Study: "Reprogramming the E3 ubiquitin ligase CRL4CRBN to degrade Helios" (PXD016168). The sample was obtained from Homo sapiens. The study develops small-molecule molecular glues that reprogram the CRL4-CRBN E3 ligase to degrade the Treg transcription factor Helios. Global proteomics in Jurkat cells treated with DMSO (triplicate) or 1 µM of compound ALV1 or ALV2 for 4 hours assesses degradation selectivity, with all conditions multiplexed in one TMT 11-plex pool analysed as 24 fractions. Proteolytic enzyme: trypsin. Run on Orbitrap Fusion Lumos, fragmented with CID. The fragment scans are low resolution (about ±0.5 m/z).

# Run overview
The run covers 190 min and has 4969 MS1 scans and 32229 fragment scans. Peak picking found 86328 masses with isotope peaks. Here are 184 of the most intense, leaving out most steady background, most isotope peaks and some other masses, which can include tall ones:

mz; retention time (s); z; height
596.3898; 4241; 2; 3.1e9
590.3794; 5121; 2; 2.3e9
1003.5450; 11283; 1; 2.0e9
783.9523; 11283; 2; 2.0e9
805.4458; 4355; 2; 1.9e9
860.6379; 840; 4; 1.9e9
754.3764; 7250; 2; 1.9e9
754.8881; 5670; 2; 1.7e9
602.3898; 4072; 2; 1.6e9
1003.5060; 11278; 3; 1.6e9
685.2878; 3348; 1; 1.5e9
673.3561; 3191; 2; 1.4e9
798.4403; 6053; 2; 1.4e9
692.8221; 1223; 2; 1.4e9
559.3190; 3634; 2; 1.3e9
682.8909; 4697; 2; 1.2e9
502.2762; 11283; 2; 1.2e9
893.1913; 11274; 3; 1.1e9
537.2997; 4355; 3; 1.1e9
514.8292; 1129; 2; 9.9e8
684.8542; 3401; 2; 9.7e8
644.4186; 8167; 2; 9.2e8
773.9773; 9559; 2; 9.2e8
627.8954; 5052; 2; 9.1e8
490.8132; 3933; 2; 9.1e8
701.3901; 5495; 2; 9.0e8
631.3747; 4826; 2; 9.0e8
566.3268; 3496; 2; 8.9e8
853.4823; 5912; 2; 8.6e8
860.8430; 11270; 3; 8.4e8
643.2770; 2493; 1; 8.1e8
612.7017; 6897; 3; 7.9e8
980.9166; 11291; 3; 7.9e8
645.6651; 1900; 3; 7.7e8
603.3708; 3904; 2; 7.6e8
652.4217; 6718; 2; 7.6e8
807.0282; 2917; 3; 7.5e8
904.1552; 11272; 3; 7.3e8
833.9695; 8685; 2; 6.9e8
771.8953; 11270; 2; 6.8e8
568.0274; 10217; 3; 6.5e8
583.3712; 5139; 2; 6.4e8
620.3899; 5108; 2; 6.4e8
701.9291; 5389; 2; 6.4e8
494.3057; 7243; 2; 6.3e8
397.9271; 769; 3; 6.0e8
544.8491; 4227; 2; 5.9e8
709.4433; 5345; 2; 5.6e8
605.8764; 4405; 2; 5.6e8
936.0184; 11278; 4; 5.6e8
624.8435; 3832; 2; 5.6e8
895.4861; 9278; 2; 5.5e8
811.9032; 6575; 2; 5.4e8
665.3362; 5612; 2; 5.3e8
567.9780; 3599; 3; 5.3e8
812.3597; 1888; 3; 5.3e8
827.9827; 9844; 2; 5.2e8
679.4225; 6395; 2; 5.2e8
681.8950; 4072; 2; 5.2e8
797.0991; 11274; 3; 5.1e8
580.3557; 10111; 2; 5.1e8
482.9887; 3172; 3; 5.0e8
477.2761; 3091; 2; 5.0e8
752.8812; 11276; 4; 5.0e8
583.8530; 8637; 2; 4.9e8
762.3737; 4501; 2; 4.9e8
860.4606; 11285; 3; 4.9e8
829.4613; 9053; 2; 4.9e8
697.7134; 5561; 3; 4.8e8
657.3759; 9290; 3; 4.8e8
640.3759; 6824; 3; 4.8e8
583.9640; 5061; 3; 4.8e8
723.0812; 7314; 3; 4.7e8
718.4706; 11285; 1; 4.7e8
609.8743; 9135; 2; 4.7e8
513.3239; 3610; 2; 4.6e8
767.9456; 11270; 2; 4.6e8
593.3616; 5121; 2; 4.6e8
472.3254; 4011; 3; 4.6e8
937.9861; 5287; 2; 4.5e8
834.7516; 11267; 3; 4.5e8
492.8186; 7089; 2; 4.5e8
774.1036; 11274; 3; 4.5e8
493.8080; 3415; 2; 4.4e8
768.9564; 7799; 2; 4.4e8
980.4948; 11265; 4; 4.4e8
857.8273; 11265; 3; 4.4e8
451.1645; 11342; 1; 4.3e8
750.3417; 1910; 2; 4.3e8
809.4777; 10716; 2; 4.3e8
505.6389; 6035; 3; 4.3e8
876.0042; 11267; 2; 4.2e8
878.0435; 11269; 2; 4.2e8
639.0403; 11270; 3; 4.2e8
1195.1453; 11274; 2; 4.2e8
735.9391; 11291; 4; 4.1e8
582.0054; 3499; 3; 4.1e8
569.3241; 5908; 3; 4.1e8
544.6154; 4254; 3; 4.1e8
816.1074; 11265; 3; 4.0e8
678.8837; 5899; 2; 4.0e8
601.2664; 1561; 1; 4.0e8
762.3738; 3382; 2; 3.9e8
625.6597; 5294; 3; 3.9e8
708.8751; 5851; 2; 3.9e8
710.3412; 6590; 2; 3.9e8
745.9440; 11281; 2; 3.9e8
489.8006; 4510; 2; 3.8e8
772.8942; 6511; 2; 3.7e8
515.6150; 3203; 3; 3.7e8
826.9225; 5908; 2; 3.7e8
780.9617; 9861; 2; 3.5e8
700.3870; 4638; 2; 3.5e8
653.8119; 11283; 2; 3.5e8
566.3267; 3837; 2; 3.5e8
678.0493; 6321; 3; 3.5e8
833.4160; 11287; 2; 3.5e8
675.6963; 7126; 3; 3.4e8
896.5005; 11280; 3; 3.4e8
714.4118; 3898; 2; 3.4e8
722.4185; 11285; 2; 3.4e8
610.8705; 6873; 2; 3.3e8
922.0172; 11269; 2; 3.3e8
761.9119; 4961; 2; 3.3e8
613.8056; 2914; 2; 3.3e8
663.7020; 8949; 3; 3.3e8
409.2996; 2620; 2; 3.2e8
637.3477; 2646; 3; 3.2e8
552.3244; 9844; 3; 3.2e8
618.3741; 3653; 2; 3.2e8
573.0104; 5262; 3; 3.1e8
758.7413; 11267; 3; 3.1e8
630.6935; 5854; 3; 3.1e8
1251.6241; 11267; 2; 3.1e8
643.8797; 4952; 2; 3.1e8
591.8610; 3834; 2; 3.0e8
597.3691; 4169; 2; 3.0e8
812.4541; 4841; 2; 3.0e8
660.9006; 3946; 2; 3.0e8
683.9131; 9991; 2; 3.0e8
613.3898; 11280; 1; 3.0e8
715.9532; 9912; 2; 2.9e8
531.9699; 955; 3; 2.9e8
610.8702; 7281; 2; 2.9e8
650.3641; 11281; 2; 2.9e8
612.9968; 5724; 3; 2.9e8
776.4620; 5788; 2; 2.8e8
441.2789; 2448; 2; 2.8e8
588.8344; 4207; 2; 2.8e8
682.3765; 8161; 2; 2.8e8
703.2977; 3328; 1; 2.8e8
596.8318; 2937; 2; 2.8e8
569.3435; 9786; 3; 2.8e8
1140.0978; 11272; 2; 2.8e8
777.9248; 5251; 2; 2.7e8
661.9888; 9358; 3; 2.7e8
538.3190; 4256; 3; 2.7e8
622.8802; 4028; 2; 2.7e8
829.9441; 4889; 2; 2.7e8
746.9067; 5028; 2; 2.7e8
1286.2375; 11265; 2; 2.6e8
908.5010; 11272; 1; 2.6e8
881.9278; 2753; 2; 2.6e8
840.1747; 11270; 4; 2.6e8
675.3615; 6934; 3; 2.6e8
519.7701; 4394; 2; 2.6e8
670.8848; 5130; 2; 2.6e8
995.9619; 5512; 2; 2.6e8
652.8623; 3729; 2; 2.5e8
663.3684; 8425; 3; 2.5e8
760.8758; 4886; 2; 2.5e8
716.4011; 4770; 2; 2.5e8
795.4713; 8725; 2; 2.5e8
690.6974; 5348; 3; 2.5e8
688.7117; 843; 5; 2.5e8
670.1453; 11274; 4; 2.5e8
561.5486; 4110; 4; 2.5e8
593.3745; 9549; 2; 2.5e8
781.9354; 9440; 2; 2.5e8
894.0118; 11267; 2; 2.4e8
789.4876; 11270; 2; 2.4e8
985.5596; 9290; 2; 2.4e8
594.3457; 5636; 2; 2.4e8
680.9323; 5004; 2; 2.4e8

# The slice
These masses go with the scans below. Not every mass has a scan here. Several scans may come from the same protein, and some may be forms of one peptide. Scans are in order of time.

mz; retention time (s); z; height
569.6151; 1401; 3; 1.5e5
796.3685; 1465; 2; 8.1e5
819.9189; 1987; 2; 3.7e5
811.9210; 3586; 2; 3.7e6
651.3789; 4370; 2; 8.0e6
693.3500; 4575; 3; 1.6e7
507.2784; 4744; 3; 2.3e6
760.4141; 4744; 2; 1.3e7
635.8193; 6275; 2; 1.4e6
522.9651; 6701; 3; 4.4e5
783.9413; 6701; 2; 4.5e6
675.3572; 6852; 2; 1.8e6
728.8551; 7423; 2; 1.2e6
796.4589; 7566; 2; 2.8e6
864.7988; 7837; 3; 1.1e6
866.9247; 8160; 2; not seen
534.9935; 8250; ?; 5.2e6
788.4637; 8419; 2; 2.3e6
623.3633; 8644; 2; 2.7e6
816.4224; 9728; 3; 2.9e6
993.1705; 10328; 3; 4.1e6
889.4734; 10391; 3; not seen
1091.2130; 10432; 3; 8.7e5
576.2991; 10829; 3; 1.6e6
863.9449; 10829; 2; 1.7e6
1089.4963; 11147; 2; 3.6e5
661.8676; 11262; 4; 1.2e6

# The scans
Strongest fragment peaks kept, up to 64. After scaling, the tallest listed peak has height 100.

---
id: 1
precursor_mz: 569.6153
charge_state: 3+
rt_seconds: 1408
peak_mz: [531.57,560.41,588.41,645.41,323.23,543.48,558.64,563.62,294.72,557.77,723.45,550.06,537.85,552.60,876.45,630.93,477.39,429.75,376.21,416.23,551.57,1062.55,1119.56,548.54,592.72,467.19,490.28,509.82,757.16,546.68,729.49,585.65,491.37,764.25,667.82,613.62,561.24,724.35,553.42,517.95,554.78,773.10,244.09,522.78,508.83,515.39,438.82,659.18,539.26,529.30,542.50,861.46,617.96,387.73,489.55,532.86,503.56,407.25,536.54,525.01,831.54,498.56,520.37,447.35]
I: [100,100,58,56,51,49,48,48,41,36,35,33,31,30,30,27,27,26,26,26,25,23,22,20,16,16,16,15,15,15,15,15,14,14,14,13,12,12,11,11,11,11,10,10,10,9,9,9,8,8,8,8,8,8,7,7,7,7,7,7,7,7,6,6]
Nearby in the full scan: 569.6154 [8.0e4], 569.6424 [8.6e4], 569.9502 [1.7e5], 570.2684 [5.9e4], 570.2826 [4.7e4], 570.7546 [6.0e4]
Best candidate: (tmt)-ADDPTM(ox)GEGPDK(tmt)
Probability correct: 99%
Protein: Syntaxin-binding protein 1 (STXBP1, P61764)
Matched peaks: [(294.72, "y_3++"), (323.23, "y_4++"), (376.21, "y_1"), (387.73, "y_5++"), (407.25, "y_6-H2O++"), (416.23, "b_2 or y_6++"), (429.75, "b_6-H2O++"), (438.82, "b_6++"), (467.19, "b_7++"), (491.37, "y_2"), (522.78, "b_8-H2O++"), (531.57, "b_8++ or y_8-H2O++"), (560.41, "b_9++"), (563.62, "p-H2O+++"), (588.41, "y_3"), (645.41, "y_4"), (729.49, "b_5"), (831.54, "y_6"), (876.45, "b_6"), (1062.55, "b_8"), (1119.56, "b_9")]

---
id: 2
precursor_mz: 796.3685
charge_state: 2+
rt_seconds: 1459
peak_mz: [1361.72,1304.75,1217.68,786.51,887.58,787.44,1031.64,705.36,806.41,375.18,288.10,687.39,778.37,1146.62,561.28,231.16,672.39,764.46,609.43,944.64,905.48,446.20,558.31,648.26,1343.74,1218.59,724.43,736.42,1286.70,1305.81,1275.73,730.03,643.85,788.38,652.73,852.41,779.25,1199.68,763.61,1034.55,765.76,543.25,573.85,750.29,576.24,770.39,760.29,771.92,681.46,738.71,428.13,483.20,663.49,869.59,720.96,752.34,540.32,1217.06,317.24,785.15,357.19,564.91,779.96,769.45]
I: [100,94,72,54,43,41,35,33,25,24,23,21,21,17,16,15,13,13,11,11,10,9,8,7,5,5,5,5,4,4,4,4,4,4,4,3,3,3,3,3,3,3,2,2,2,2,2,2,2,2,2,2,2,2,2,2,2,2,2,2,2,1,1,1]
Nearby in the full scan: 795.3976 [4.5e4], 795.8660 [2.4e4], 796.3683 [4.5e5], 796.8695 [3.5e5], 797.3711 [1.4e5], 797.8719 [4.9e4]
Best candidate: (tmt)-SGPSEVTGSDASGPD
Probability correct: 99%
Protein: WD repeat-containing protein 70 (WDR70, Q9NW82)
Matched peaks: [(231.16, "y_2"), (288.10, "y_3"), (317.24, "b_1"), (375.18, "y_4"), (446.20, "y_5"), (543.25, "y_6-H2O"), (558.31, "b_4"), (561.28, "y_6"), (648.26, "y_7"), (687.39, "b_5"), (705.36, "y_8"), (786.51, "b_6"), (806.41, "y_9"), (887.58, "b_7"), (905.48, "y_10"), (944.64, "b_8"), (1031.64, "b_9"), (1034.55, "y_11"), (1146.62, "b_10"), (1199.68, "b_11-H2O"), (1217.68, "b_11"), (1275.73, "y_14"), (1286.70, "b_12-H2O"), (1304.75, "b_12"), (1305.81, "b_12 isotope"), (1343.74, "b_13-H2O"), (1361.72, "b_13")]

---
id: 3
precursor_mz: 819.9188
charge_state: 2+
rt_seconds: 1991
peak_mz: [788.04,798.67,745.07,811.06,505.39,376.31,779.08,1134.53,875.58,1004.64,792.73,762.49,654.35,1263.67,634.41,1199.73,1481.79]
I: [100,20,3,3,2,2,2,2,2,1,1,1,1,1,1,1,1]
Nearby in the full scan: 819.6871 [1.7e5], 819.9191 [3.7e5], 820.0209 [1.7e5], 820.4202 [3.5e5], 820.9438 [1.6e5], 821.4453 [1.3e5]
Best candidate: (tmt)-EM(ox)EELQEEK(tmt)
Probability correct: 90%
Protein: Zinc finger E-box-binding homeobox 1 (ZEB1, P37275)
Matched peaks: [(376.31, "y_1"), (505.39, "y_2"), (634.41, "y_3"), (811.06, "p-H2O++"), (1134.53, "b_7")]

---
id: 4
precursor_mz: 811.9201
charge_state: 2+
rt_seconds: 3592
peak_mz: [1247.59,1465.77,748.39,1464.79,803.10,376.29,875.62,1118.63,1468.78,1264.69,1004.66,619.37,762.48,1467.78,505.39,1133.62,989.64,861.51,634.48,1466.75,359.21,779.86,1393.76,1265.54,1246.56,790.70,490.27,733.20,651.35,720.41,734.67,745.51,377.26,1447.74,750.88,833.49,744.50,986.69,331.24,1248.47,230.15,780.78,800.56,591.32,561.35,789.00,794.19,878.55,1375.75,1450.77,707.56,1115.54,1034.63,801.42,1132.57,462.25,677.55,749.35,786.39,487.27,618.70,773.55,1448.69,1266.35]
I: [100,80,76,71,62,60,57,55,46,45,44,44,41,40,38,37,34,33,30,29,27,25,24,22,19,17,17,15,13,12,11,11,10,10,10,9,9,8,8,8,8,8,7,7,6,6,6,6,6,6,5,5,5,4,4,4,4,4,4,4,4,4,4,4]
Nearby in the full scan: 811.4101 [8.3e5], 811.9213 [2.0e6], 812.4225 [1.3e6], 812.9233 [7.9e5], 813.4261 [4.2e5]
Relative to scan 3, the neutral mass is about 16.00 Da lighter. Shared peaks include scan 3's y_1, y_2 and y_3. Moved by the same mass: scan 3's b_7 to 1118.63.
Best candidate: (tmt)-EMEELQEEK(tmt)
Probability correct: 99%
Protein: Zinc finger E-box-binding homeobox 1 (ZEB1, P37275)
Matched peaks: [(331.24, "a_1"), (359.21, "b_1"), (376.29, "y_1"), (377.26, "y_1 isotope"), (462.25, "a_2"), (490.27, "b_2"), (505.39, "y_2"), (591.32, "a_3"), (619.37, "b_3"), (634.48, "y_3"), (720.41, "a_4"), (744.50, "y_4-H2O"), (745.51, "y_4-NH3"), (748.39, "b_4"), (749.35, "b_4 isotope"), (762.48, "y_4"), (803.10, "p-H2O++"), (833.49, "a_5"), (861.51, "b_5"), (875.62, "y_5"), (986.69, "y_6-H2O"), (989.64, "b_6"), (1004.66, "y_6"), (1115.54, "y_7-H2O"), (1118.63, "b_7"), (1133.62, "y_7"), (1247.59, "b_8"), (1248.47, "b_8 isotope"), (1264.69, "y_8"), (1265.54, "y_8 isotope")]

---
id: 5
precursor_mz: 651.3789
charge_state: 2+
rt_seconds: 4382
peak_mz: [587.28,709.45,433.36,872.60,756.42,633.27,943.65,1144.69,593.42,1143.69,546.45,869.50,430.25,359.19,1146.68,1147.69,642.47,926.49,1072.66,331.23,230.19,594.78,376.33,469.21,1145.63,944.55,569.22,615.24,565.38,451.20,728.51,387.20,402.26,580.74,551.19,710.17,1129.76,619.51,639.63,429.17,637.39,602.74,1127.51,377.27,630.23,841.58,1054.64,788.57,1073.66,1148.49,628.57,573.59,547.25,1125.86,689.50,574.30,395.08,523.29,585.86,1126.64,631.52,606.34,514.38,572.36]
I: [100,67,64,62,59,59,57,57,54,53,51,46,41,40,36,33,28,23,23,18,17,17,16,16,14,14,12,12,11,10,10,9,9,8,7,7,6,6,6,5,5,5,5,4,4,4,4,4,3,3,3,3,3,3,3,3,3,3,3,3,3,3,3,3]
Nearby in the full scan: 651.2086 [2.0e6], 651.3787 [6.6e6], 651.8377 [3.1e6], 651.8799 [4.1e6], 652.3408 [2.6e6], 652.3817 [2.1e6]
Best candidate: (tmt)-EAYYLGK(tmt)
Probability correct: 99%
Protein: Protein bicaudal D homolog 1 (BICD1, Q96G01)
Matched peaks: [(331.23, "a_1"), (359.19, "b_1"), (376.33, "y_1"), (377.27, "y_1 isotope"), (402.26, "a_2"), (430.25, "b_2"), (433.36, "y_2"), (546.45, "y_3"), (565.38, "a_3"), (593.42, "b_3"), (642.47, "p-H2O++"), (709.45, "y_4"), (728.51, "a_4"), (756.42, "b_4"), (841.58, "a_5"), (869.50, "b_5"), (872.60, "y_5"), (926.49, "b_6"), (943.65, "y_6"), (944.55, "y_6 isotope")]

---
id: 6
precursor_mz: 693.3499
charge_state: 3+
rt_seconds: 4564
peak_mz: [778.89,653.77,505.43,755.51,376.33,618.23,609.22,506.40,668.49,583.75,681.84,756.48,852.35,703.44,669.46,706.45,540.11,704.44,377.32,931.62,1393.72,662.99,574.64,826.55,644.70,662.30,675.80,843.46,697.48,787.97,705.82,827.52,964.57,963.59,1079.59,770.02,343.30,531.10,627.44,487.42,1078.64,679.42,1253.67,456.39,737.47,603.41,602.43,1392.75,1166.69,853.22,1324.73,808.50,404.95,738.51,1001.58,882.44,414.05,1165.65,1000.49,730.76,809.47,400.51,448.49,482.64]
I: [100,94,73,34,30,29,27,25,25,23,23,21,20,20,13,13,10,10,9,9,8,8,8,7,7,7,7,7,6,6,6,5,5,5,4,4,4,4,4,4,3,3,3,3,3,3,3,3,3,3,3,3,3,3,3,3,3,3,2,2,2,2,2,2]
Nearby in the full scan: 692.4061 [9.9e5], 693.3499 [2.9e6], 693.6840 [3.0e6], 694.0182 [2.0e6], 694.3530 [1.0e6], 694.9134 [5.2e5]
Best candidate: (tmt)-GLSDTPYDSSASYEK(tmt)
Probability correct: 99%
Protein: DNA-binding protein Ikaros (IKZF1, Q13422)
Matched peaks: [(376.33, "y_1"), (377.32, "y_1 isotope"), (505.43, "y_2"), (506.40, "y_2 isotope"), (540.11, "b_8++"), (583.75, "b_9++"), (602.43, "b_4"), (653.77, "b_11-H2O++"), (668.49, "y_3"), (669.46, "y_3 isotope"), (703.44, "b_5"), (704.44, "b_5 isotope"), (737.47, "y_4-H2O"), (755.51, "y_4"), (756.48, "y_4 isotope"), (808.50, "y_5-H2O"), (826.55, "y_5"), (852.35, "b_14++"), (963.59, "b_7"), (1078.64, "b_8"), (1165.65, "b_9"), (1392.75, "b_12-H2O")]

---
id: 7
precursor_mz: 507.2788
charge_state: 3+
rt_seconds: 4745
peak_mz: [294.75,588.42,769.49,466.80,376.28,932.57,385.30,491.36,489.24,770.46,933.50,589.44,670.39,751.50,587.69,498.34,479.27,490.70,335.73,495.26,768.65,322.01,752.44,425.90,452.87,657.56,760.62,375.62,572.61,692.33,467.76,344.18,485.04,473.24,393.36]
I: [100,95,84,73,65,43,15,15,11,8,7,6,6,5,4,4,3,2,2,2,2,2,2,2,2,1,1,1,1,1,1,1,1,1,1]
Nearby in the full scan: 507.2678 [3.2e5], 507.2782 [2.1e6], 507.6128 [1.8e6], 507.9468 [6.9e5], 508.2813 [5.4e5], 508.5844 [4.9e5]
Best candidate: (tmt)-NYYVYPDK(tmt)
Probability correct: 99%
Protein: Histone acetyltransferase type B catalytic subunit (HAT1, O14929)
Matched peaks: [(294.75, "y_3++"), (335.73, "b_3++"), (376.28, "y_1 or y_4++"), (385.30, "b_4++"), (466.80, "b_5++"), (479.27, "a_2"), (489.24, "b_2-H2O"), (491.36, "y_2"), (498.34, "y_6-H2O++"), (588.42, "y_3"), (589.44, "y_3 isotope"), (670.39, "b_3"), (769.49, "b_4"), (770.46, "b_4 isotope"), (932.57, "b_5"), (933.50, "b_5 isotope")]

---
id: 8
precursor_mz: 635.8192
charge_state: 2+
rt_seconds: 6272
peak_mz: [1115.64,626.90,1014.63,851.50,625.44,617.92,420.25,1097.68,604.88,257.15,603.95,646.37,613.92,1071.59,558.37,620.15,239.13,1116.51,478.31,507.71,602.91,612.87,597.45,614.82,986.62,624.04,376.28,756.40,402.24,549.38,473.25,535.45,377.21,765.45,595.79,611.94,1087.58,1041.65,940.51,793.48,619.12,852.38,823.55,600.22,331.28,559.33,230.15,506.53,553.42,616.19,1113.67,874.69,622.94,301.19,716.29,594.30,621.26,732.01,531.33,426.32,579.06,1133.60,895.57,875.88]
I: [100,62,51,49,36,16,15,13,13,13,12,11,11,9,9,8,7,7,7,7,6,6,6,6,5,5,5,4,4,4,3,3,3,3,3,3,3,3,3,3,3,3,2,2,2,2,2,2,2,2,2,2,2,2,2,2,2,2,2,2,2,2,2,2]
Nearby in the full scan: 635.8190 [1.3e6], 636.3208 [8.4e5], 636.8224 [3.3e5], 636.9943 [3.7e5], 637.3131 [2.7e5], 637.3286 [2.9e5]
Best candidate: (tmt)-TFFPEYTH
Probability correct: 99%
Protein: Histone acetyltransferase type B catalytic subunit (HAT1, O14929)
Matched peaks: [(239.13, "y_2-H2O"), (257.15, "y_2"), (331.28, "b_1"), (402.24, "y_3-H2O"), (420.25, "y_3"), (478.31, "b_2"), (531.33, "y_4-H2O"), (549.38, "y_4"), (597.45, "a_3"), (625.44, "b_3"), (626.90, "p-H2O++"), (646.37, "y_5"), (793.48, "y_6"), (823.55, "a_5"), (851.50, "b_5"), (852.38, "b_5 isotope"), (940.51, "y_7"), (986.62, "a_6"), (1014.63, "b_6"), (1087.58, "a_7"), (1097.68, "b_7-H2O"), (1115.64, "b_7"), (1116.51, "b_7 isotope")]

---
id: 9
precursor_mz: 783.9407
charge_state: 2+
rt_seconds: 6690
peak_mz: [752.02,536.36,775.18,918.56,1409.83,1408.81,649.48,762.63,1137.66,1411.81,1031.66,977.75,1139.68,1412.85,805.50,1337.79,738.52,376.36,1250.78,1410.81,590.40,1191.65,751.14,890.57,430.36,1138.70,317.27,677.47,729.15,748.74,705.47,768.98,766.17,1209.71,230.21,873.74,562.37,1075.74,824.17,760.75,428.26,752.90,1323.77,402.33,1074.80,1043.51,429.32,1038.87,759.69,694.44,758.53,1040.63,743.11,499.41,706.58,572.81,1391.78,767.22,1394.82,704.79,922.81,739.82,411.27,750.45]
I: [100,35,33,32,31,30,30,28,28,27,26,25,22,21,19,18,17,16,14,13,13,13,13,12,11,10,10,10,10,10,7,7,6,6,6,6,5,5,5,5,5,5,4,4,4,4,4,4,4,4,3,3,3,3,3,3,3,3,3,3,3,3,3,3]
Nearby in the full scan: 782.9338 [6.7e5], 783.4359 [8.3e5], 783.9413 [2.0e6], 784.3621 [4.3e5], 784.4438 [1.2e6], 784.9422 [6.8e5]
Best candidate: (tmt)-SLC(cam)SQLLC(cam)K(tmt)
Probability correct: 99%
Protein: G protein-coupled receptor kinase 6 (GRK6, P43250)
Matched peaks: [(317.27, "b_1"), (376.36, "y_1"), (402.33, "a_2"), (430.36, "b_2"), (536.36, "y_2"), (562.37, "a_3"), (590.40, "b_3"), (649.48, "y_3"), (677.47, "b_4"), (762.63, "y_4"), (775.18, "p-H2O++"), (805.50, "b_5"), (890.57, "y_5"), (918.56, "b_6"), (977.75, "y_6"), (1031.66, "b_7"), (1137.66, "y_7"), (1138.70, "y_7 isotope"), (1191.65, "b_8"), (1250.78, "y_8")]

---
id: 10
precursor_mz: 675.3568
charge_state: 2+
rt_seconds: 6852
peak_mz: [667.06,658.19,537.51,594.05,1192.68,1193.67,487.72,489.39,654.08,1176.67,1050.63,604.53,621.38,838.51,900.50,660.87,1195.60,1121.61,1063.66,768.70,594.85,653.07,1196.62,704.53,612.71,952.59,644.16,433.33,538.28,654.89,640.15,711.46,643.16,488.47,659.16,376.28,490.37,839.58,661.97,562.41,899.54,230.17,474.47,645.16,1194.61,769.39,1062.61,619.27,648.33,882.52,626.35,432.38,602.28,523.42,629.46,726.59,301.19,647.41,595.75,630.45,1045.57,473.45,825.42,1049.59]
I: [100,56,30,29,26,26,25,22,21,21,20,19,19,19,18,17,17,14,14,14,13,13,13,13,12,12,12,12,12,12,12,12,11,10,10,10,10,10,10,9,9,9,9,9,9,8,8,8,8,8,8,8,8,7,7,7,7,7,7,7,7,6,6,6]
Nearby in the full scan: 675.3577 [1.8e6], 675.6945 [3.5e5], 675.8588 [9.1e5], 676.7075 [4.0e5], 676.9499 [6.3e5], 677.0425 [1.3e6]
Best candidate: (tmt)-AFNYSSYLR
Probability correct: 90%
Protein: Zinc finger protein 670 (ZNF670, Q9BS34)
Matched peaks: [(301.19, "b_1"), (433.33, "y_3-H2O"), (562.41, "b_3"), (882.52, "b_6-NH3"), (899.54, "b_6"), (1045.57, "b_7-NH3"), (1049.59, "y_8"), (1062.61, "b_7")]

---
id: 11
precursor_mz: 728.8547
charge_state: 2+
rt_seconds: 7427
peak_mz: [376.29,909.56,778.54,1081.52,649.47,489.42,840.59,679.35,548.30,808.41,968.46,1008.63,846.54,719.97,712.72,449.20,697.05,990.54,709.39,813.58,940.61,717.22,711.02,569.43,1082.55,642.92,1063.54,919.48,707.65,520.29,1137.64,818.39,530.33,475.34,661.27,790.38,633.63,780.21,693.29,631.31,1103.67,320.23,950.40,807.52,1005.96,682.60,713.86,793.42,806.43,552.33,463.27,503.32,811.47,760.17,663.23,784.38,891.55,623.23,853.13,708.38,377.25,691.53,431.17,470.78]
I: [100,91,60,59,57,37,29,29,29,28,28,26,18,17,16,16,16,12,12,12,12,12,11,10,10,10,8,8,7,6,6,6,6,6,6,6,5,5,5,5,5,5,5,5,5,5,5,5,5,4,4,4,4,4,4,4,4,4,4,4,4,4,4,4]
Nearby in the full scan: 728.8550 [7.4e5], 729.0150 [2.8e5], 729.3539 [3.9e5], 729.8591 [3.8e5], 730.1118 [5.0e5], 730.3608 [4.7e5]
Best candidate: DGFEVMEC(cam)IK(tmt)
Probability correct: 99%
Protein: WD repeat-containing protein 70 (WDR70, Q9NW82)
Matched peaks: [(320.23, "b_3"), (376.29, "y_1"), (377.25, "y_1 isotope"), (431.17, "b_4-H2O"), (449.20, "b_4"), (489.42, "y_2"), (520.29, "a_5"), (530.33, "b_5-H2O"), (548.30, "b_5"), (569.43, "y_7++"), (642.92, "y_8++"), (649.47, "y_3"), (661.27, "b_6-H2O"), (679.35, "b_6"), (719.97, "p-H2O++"), (778.54, "y_4"), (790.38, "b_7-H2O"), (808.41, "b_7"), (891.55, "y_5-H2O"), (909.56, "y_5"), (950.40, "b_8-H2O"), (968.46, "b_8"), (990.54, "y_6-H2O"), (1008.63, "y_6"), (1063.54, "b_9-H2O"), (1081.52, "b_9"), (1082.55, "b_9 isotope"), (1137.64, "y_7")]

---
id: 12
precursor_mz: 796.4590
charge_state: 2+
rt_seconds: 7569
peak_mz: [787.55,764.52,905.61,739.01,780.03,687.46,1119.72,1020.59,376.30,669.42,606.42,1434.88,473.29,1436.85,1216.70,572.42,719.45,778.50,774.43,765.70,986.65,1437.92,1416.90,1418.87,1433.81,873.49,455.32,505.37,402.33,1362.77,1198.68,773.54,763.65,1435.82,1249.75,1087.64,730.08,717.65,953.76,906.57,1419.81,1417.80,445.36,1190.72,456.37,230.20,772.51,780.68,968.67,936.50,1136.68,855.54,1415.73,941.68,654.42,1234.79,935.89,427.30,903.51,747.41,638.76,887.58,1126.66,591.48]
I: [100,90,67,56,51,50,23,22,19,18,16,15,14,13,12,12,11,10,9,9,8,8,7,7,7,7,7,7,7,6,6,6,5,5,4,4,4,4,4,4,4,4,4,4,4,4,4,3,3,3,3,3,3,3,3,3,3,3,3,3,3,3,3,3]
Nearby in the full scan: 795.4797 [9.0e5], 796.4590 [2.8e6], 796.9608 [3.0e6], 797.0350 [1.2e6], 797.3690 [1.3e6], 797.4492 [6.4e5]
Best candidate: unknown

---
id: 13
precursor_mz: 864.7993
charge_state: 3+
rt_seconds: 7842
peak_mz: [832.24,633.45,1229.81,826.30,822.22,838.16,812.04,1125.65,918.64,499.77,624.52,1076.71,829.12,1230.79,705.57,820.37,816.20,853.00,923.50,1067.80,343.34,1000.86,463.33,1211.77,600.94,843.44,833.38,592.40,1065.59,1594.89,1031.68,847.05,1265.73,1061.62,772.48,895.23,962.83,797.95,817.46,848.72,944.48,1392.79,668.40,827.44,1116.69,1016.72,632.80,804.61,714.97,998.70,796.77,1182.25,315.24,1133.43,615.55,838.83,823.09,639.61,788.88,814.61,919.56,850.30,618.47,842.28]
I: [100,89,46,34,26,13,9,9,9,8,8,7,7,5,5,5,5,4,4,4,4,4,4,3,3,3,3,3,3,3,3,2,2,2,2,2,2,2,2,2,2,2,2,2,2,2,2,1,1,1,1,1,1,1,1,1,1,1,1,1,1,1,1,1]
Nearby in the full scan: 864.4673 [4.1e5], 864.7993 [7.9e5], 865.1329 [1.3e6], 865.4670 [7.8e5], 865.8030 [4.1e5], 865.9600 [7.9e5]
Best candidate: (tmt)-LPNNSSRPST(ph)PTINVLESK(tmt)
Probability correct: 80%
Runners-up: (tmt)-LPNNSSRPS(ph)TPTINVLESK(tmt), 15%
Protein: Histone-lysine N-methyltransferase EZH2 (EZH2, Q15910)
Matched peaks (best match): [(343.34, "b_1"), (463.33, "y_2"), (499.77, "b_7++"), (592.40, "y_3"), (633.45, "b_10-H3PO4++"), (705.57, "y_4"), (772.48, "b_12-H2O++"), (797.95, "y_12++"), (804.61, "y_5"), (829.12, "b_13-H2O++"), (832.24, "p-H3PO4+++"), (838.16, "b_13++"), (895.23, "b_14++"), (918.64, "y_6"), (919.56, "y_6 isotope"), (1031.68, "y_7"), (1065.59, "b_17++"), (1076.71, "y_18-H3PO4++"), (1125.65, "y_18++"), (1211.77, "y_9-H2O"), (1229.81, "y_9"), (1230.79, "y_9 isotope"), (1265.73, "b_10-H3PO4"), (1594.89, "y_12")]

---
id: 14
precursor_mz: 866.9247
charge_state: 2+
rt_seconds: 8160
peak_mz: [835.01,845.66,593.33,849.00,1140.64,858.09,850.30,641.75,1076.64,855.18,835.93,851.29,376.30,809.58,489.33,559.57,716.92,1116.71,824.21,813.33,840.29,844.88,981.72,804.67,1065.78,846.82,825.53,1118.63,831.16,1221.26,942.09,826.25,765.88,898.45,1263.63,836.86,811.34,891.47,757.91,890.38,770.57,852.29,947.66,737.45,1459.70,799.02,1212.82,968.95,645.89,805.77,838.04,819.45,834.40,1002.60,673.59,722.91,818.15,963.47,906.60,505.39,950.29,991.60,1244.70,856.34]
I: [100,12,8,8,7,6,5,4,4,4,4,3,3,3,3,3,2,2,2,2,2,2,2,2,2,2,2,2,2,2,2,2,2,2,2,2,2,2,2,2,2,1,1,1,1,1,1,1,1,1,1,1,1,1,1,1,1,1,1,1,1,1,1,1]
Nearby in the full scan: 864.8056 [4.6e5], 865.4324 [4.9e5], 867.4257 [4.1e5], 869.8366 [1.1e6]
Best candidate: (tmt)-TFDLEAM(ox)FEQTR
Probability correct: 75%
Protein: WD repeat-containing protein 70 (WDR70, Q9NW82), if the peptide is right
Matched peaks: [(593.33, "b_3"), (809.58, "y_6-H2O"), (858.09, "p-H2O++"), (1140.64, "y_9")]

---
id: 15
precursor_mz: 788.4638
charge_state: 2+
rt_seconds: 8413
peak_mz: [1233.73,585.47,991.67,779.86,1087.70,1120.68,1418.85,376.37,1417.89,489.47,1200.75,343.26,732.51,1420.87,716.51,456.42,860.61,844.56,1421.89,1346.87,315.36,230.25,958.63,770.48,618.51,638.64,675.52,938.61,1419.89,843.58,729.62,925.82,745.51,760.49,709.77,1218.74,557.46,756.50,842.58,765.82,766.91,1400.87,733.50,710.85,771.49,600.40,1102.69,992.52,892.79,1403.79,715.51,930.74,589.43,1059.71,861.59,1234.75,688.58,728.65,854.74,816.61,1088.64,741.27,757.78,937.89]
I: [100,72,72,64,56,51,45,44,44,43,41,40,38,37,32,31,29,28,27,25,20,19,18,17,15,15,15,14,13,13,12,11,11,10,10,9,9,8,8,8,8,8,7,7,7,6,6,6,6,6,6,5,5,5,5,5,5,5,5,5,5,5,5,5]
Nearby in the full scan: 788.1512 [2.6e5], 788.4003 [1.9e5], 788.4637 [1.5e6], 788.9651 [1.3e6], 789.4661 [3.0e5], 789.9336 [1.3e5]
Best candidate: (tmt)-ILEMQNELK(tmt)
Probability correct: 99%
Protein: Protein bicaudal D homolog 1 (BICD1, Q96G01)
Matched peaks: [(315.36, "a_1"), (343.26, "b_1"), (376.37, "y_1"), (456.42, "b_2"), (489.47, "y_2"), (557.46, "a_3"), (585.47, "b_3"), (600.40, "y_3-H2O"), (618.51, "y_3"), (688.58, "a_4"), (715.51, "y_4-NH3"), (716.51, "b_4"), (732.51, "y_4"), (733.50, "y_4 isotope"), (779.86, "p-H2O++"), (816.61, "a_5"), (842.58, "y_5-H2O"), (843.58, "y_5-NH3"), (844.56, "b_5"), (860.61, "y_5"), (861.59, "y_5 isotope"), (958.63, "b_6"), (991.67, "y_6"), (992.52, "y_6 isotope"), (1059.71, "a_7"), (1087.70, "b_7"), (1088.64, "b_7 isotope"), (1102.69, "y_7-H2O"), (1120.68, "y_7"), (1200.75, "b_8"), (1233.73, "y_8"), (1234.75, "y_8 isotope")]

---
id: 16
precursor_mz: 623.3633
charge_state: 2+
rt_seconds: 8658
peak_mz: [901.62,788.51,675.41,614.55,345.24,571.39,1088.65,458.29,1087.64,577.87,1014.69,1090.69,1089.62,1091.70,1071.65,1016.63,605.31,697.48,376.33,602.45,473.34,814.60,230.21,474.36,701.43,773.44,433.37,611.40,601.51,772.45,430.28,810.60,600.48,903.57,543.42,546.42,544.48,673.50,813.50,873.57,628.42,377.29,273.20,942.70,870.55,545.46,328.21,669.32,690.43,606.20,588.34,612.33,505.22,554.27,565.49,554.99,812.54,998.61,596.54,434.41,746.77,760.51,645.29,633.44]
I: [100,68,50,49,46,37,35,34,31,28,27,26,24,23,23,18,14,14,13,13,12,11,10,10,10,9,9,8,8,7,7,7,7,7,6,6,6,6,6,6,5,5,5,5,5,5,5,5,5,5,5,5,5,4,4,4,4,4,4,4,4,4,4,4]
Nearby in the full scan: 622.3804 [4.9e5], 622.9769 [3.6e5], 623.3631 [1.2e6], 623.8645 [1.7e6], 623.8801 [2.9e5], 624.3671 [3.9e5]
Best candidate: (tmt)-DLIGC(cam)IIGR
Probability correct: 99%
Protein: Poly(rC)-binding protein 2 (PCBP2, Q15366) (or a close relative)
Matched peaks: [(328.21, "y_3-NH3"), (345.24, "y_3 or b_1"), (430.28, "a_2"), (458.29, "b_2 or y_4"), (543.42, "a_3"), (571.39, "b_3"), (614.55, "p-H2O++"), (628.42, "b_4"), (675.41, "y_6"), (760.51, "a_5"), (788.51, "y_7"), (873.57, "a_6"), (901.62, "y_8"), (1014.69, "b_7"), (1071.65, "b_8")]

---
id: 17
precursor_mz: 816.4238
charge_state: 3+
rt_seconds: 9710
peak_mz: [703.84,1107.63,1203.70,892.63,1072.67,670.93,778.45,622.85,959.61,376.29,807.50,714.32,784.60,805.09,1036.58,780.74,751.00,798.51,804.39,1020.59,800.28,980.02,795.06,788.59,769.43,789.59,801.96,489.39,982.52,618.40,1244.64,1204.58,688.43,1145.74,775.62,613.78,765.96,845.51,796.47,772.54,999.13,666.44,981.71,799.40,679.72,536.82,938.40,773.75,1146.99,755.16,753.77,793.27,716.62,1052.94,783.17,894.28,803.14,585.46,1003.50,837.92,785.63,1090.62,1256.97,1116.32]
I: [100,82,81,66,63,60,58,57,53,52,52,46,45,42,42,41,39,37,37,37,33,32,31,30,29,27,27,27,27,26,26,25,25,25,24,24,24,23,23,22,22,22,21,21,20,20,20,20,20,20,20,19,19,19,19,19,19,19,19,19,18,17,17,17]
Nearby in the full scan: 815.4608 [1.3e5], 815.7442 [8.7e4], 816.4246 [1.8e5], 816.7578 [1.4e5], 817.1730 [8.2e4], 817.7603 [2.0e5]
Best candidate: (tmt)-LLEMENIMHSQNC(cam)EIK(tmt)
Probability correct: 99%
Protein: RB1-inducible coiled-coil protein 1 (RB1CC1, Q8TDY2)
Matched peaks: [(376.29, "y_1"), (489.39, "y_2"), (585.46, "b_3"), (618.40, "y_3"), (622.85, "y_8++"), (670.93, "b_9++"), (688.43, "y_9++"), (714.32, "b_10++"), (716.62, "b_4"), (769.43, "b_11-H2O++"), (778.45, "y_4"), (801.96, "y_11++"), (845.51, "b_5"), (892.63, "y_5"), (959.61, "b_6"), (980.02, "b_14++"), (1020.59, "y_6"), (1036.58, "b_15++"), (1052.94, "y_15++"), (1072.67, "b_7"), (1090.62, "y_7-NH3"), (1107.63, "y_7"), (1203.70, "b_8"), (1204.58, "b_8 isotope"), (1244.64, "y_8")]

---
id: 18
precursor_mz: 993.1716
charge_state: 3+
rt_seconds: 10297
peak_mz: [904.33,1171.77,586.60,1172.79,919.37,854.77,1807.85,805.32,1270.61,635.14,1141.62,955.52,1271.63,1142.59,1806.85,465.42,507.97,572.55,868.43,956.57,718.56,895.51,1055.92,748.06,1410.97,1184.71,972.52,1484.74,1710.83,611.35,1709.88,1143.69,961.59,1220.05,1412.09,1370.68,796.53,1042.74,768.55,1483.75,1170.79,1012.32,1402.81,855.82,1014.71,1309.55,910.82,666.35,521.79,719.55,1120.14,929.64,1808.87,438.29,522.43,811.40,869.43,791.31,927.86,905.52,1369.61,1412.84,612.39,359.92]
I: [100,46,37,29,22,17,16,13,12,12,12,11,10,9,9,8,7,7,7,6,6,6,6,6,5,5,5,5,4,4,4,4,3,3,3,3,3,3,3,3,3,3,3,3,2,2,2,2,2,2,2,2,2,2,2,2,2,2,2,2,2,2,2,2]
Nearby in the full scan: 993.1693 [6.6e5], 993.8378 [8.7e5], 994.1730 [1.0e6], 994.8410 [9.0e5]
Best candidate: (tmt)-MK(tmt)PNIEPPENVEWSGAEASMFR
Probability correct: 99%
Protein: Histone-lysine N-methyltransferase EZH2 (EZH2, Q15910)
Matched peaks: [(465.42, "b_4++"), (586.60, "b_6++"), (611.35, "y_5"), (612.39, "y_5 isotope"), (635.14, "b_7++"), (718.56, "b_2"), (719.55, "b_2 isotope"), (748.06, "b_9++"), (805.32, "b_10++"), (811.40, "y_7"), (854.77, "b_11++"), (868.43, "y_8"), (869.43, "y_8 isotope"), (904.33, "y_16++"), (919.37, "b_12++"), (929.64, "b_4"), (955.52, "y_9"), (956.57, "y_9 isotope"), (1012.32, "b_13++"), (1014.71, "a_5"), (1042.74, "b_5"), (1055.92, "b_14++"), (1141.62, "y_10"), (1142.59, "y_10 isotope"), (1171.77, "b_6"), (1172.79, "b_6 isotope"), (1270.61, "y_11"), (1271.63, "y_11 isotope"), (1369.61, "y_12"), (1483.75, "y_13"), (1709.88, "y_15"), (1710.83, "y_15 isotope"), (1806.85, "y_16")]

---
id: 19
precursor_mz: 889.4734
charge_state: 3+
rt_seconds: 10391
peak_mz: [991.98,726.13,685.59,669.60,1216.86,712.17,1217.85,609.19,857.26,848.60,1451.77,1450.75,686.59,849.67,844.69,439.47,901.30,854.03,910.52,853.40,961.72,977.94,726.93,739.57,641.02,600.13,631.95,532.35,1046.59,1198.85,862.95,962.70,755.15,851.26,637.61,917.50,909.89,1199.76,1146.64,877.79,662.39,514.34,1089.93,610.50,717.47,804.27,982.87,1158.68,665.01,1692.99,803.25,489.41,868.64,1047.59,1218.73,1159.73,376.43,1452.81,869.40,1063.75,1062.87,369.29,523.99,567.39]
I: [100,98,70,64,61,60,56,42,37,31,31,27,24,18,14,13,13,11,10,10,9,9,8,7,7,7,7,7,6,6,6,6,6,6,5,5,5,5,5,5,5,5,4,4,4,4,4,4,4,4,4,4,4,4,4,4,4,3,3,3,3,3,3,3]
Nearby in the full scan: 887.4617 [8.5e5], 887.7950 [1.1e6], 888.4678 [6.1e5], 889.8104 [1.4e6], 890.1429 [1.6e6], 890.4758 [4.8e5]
Best candidate: (tmt)-C(cam)HNYLESM(ox)GLPGTLYPVIK(tmt)
Probability correct: 99%
Protein: DNA-binding protein Ikaros (IKZF1, Q13422)
Matched peaks: [(376.43, "y_1"), (489.41, "y_2"), (523.99, "b_6++"), (567.39, "b_7++"), (609.19, "y_9++"), (641.02, "b_8++"), (669.60, "b_9++"), (685.59, "y_4"), (686.59, "y_4 isotope"), (726.13, "b_10++"), (844.69, "b_13-H2O++"), (848.60, "y_5"), (849.67, "y_5 isotope"), (853.40, "b_13++"), (901.30, "b_14-H2O++"), (917.50, "b_5"), (961.72, "y_6"), (962.70, "y_6 isotope"), (1046.59, "b_6"), (1047.59, "b_6 isotope"), (1062.87, "y_7"), (1198.85, "y_9-H2O"), (1216.86, "y_9"), (1217.85, "y_9 isotope"), (1450.75, "b_10")]

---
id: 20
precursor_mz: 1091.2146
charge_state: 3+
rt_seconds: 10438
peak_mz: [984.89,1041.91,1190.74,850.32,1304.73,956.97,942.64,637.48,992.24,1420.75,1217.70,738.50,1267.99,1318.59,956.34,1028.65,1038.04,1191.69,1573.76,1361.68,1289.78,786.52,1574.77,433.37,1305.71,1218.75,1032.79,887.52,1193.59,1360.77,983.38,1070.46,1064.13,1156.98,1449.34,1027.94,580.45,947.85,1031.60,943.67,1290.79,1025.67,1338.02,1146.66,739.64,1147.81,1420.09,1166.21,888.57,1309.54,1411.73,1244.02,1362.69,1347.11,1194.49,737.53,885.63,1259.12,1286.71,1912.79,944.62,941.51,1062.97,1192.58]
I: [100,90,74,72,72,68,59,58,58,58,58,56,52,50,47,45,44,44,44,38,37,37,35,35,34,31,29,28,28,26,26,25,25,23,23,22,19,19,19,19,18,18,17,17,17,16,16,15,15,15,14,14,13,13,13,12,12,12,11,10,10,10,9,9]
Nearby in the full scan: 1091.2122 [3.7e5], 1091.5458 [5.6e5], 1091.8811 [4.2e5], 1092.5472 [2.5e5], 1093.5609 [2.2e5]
Against scan 2, the neutral mass is about 1679.90 Da heavier. The peaks in common include scan 2's b_6, b_7, b_9, b_10, b_11, b_12 and b_13.
Best candidate: (tmt)-SGPSEVTGSDASGPDPQLAVTM(ox)GFTGFGK(tmt)
Probability correct: 99%
Protein: WD repeat-containing protein 70 (WDR70, Q9NW82)
Matched peaks: [(433.37, "y_2"), (580.45, "y_3"), (637.48, "y_4"), (737.53, "y_12++"), (738.50, "y_5"), (739.64, "y_5 isotope"), (786.52, "b_6"), (850.32, "y_14++"), (885.63, "y_6"), (887.52, "b_7"), (888.57, "b_7 isotope"), (942.64, "y_7"), (943.67, "y_7 isotope"), (956.34, "y_16++"), (984.89, "y_17++"), (992.24, "b_19++"), (1027.94, "y_18++"), (1031.60, "b_9"), (1032.79, "b_20-H2O++"), (1041.91, "b_20++"), (1146.66, "b_10"), (1190.74, "y_9"), (1191.69, "y_9 isotope"), (1217.70, "b_11"), (1218.75, "b_11 isotope"), (1244.02, "y_23++"), (1267.99, "b_24++"), (1286.71, "b_12-H2O"), (1289.78, "y_10"), (1290.79, "y_10 isotope"), (1304.73, "b_12"), (1305.71, "b_12 isotope"), (1318.59, "b_25++"), (1338.02, "b_26-H2O++"), (1347.11, "b_26++"), (1360.77, "y_11"), (1361.68, "b_13"), (1362.69, "b_13 isotope"), (1420.09, "b_27++"), (1573.76, "b_15"), (1574.77, "b_15 isotope")]

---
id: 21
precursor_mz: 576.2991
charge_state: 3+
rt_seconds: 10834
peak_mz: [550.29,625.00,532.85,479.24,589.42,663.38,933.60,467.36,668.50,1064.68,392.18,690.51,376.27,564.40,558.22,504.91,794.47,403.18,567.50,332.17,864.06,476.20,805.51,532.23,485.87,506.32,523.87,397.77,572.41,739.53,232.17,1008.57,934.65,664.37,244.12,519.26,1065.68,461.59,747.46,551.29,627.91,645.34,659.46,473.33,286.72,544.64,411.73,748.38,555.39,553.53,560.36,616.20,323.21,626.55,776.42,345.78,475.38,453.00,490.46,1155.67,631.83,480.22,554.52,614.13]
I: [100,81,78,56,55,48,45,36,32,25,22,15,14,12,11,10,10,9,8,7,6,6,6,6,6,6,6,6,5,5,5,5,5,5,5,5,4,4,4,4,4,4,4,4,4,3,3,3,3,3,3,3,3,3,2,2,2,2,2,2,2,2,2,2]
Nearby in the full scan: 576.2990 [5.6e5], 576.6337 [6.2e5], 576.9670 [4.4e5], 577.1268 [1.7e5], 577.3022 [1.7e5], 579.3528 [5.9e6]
Best candidate: (tmt)-LYALDQMIASC(cam)GR
Probability correct: 99%
Protein: RB1-inducible coiled-coil protein 1 (RB1CC1, Q8TDY2)
Matched peaks: [(232.17, "y_2"), (332.17, "y_6++"), (392.18, "y_3"), (397.77, "y_7++"), (467.36, "b_6++"), (479.24, "y_4"), (480.22, "y_4 isotope"), (506.32, "b_2"), (519.26, "y_9++"), (523.87, "b_7-H2O++"), (532.23, "y_5-H2O"), (532.85, "b_7++"), (550.29, "y_5"), (551.29, "y_5 isotope"), (589.42, "b_8++"), (625.00, "b_9++"), (645.34, "y_6-H2O"), (663.38, "y_6"), (664.37, "y_6 isotope"), (668.50, "b_10++"), (690.51, "b_4"), (794.47, "y_7"), (805.51, "b_5"), (933.60, "b_6"), (934.65, "b_6 isotope"), (1064.68, "b_7"), (1065.68, "b_7 isotope")]

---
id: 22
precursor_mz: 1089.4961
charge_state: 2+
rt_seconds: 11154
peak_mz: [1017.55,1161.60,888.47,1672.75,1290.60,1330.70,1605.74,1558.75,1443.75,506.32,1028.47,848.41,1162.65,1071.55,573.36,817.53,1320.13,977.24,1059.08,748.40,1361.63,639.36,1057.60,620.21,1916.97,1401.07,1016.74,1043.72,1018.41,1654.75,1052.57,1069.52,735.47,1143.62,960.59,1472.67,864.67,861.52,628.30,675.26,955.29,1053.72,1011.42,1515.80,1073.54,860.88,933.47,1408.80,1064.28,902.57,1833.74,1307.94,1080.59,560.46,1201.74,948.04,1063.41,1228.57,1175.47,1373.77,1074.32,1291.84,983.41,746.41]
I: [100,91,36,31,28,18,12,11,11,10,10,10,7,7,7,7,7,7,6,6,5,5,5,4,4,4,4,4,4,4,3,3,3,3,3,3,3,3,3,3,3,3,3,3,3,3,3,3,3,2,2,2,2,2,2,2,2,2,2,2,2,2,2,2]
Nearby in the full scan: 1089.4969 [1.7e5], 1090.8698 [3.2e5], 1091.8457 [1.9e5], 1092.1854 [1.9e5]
Best candidate: (tmt)-DGGNPFAEPSELDNPFQD
Probability correct: 99%
Protein: Secretory carrier-associated membrane protein 3 (SCAMP3, O14828)
Matched peaks: [(506.32, "y_4"), (573.36, "b_4"), (620.21, "y_5"), (735.47, "y_6"), (817.53, "b_6"), (848.41, "y_7"), (888.47, "b_7"), (1017.55, "b_8"), (1018.41, "b_8 isotope"), (1080.59, "p-H2O++"), (1143.62, "y_10-H2O"), (1161.60, "y_10"), (1162.65, "y_10 isotope"), (1201.74, "b_10"), (1290.60, "y_11"), (1330.70, "b_11"), (1361.63, "y_12"), (1443.75, "b_12"), (1558.75, "b_13"), (1605.74, "y_14"), (1654.75, "b_14-H2O"), (1672.75, "b_14"), (1833.74, "y_17"), (1916.97, "b_16")]

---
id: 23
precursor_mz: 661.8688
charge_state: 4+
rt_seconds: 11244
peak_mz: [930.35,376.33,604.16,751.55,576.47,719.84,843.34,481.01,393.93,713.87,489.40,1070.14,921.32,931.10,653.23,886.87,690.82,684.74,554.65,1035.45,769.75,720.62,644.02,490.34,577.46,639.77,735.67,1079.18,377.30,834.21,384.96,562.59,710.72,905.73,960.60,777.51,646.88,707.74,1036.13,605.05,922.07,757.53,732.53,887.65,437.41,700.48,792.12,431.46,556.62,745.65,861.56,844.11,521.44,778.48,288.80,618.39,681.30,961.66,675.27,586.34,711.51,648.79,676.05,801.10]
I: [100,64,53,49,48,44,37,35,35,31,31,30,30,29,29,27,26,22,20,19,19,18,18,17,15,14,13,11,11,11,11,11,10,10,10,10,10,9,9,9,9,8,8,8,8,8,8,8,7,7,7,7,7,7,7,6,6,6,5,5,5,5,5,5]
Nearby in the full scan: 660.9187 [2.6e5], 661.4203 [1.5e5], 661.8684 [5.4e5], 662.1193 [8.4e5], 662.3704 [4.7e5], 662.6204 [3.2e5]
Best candidate: (tmt)-FIQENVFVAAN(deam)HNGSPLSIK(tmt)
Probability correct: 50%
Runners-up: (tmt)-FIQENVFVAANHN(deam)GSPLSIK(tmt), 45%
Protein: Uridine 5'-monophosphate synthase (UMPS, P11172)
Matched peaks (best match): [(288.80, "y_3++"), (376.33, "y_1"), (393.93, "y_5++"), (437.41, "y_6++"), (489.40, "y_2"), (562.59, "y_14+++"), (576.47, "y_3"), (577.46, "y_3 isotope"), (618.39, "b_3"), (648.79, "y_10++"), (684.74, "y_11++"), (719.84, "y_12++"), (732.53, "b_11++"), (769.75, "y_13++"), (792.12, "b_12-H2O++"), (801.10, "b_12++"), (843.34, "y_14++"), (861.56, "b_5"), (886.87, "b_14++"), (930.35, "b_15++"), (960.60, "b_6"), (961.66, "b_6 isotope"), (1035.45, "b_17++")]

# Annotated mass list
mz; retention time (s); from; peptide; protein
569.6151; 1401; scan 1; (tmt)-ADDPTM(ox)GEGPDK(tmt); STXBP1
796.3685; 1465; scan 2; (tmt)-SGPSEVTGSDASGPD; WDR70
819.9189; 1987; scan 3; (tmt)-EM(ox)EELQEEK(tmt); ZEB1
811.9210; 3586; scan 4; (tmt)-EMEELQEEK(tmt); ZEB1
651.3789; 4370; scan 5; (tmt)-EAYYLGK(tmt); BICD1
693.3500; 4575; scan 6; (tmt)-GLSDTPYDSSASYEK(tmt); IKZF1
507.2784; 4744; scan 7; (tmt)-NYYVYPDK(tmt); HAT1
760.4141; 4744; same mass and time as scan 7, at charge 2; (tmt)-NYYVYPDK(tmt); HAT1
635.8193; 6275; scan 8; (tmt)-TFFPEYTH; HAT1
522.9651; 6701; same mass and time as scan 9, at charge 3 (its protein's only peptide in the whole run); (tmt)-SLC(cam)SQLLC(cam)K(tmt); GRK6 (rests on one peptide)
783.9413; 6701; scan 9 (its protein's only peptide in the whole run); (tmt)-SLC(cam)SQLLC(cam)K(tmt); GRK6 (rests on one peptide)
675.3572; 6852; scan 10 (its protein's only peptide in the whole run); (tmt)-AFNYSSYLR; ZNF670 (rests on one peptide)
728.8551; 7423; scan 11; DGFEVMEC(cam)IK(tmt); WDR70
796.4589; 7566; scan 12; unlabelled; -
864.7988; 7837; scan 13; (tmt)-LPNNSSRPST(ph)PTINVLESK(tmt) (site uncertain); EZH2
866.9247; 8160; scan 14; (tmt)-TFDLEAM(ox)FEQTR (uncertain); WDR70, if the peptide is right
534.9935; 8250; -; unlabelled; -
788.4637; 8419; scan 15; (tmt)-ILEMQNELK(tmt); BICD1
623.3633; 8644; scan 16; (tmt)-DLIGC(cam)IIGR; PCBP2 (or a close relative)
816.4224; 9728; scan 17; (tmt)-LLEMENIMHSQNC(cam)EIK(tmt); RB1CC1
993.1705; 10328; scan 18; (tmt)-MK(tmt)PNIEPPENVEWSGAEASMFR; EZH2
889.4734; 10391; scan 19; (tmt)-C(cam)HNYLESM(ox)GLPGTLYPVIK(tmt); IKZF1
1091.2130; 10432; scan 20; (tmt)-SGPSEVTGSDASGPDPQLAVTM(ox)GFTGFGK(tmt); WDR70
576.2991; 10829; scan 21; (tmt)-LYALDQMIASC(cam)GR; RB1CC1
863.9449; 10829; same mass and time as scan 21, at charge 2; (tmt)-LYALDQMIASC(cam)GR; RB1CC1
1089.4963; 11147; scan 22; (tmt)-DGGNPFAEPSELDNPFQD; SCAMP3
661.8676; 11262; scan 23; (tmt)-FIQENVFVAAN(deam)HNGSPLSIK(tmt) (site uncertain); UMPS

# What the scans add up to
- Scans 2, 11 and 20: 3 peptides of WD repeat-containing protein 70 (WDR70, Q9NW82). These scans cover residues 4-32 and 259-268 of its 654 residues. Scan 14 may belong here too.
- Scans 5 and 15: 2 peptides of Protein bicaudal D homolog 1 (BICD1, Q96G01). These scans cover residues 102-117 of its 975 residues.
- Scans 6 and 19: 2 peptides of DNA-binding protein Ikaros (IKZF1, Q13422). These scans cover residues 223-241 and 287-301 of its 519 residues.
- Scans 7 and 8: 2 peptides of Histone acetyltransferase type B catalytic subunit (HAT1, O14929). These scans cover residues 50-57 and 226-233 of its 419 residues.
- Scans 13 and 18: 2 peptides of Histone-lysine N-methyltransferase EZH2 (EZH2, Q15910). These scans cover residues 358-376 and 420-441 of its 746 residues.
- Scans 17 and 21: 2 peptides of RB1-inducible coiled-coil protein 1 (RB1CC1, Q8TDY2). These scans cover residues 369-381 and 934-949 of its 1594 residues.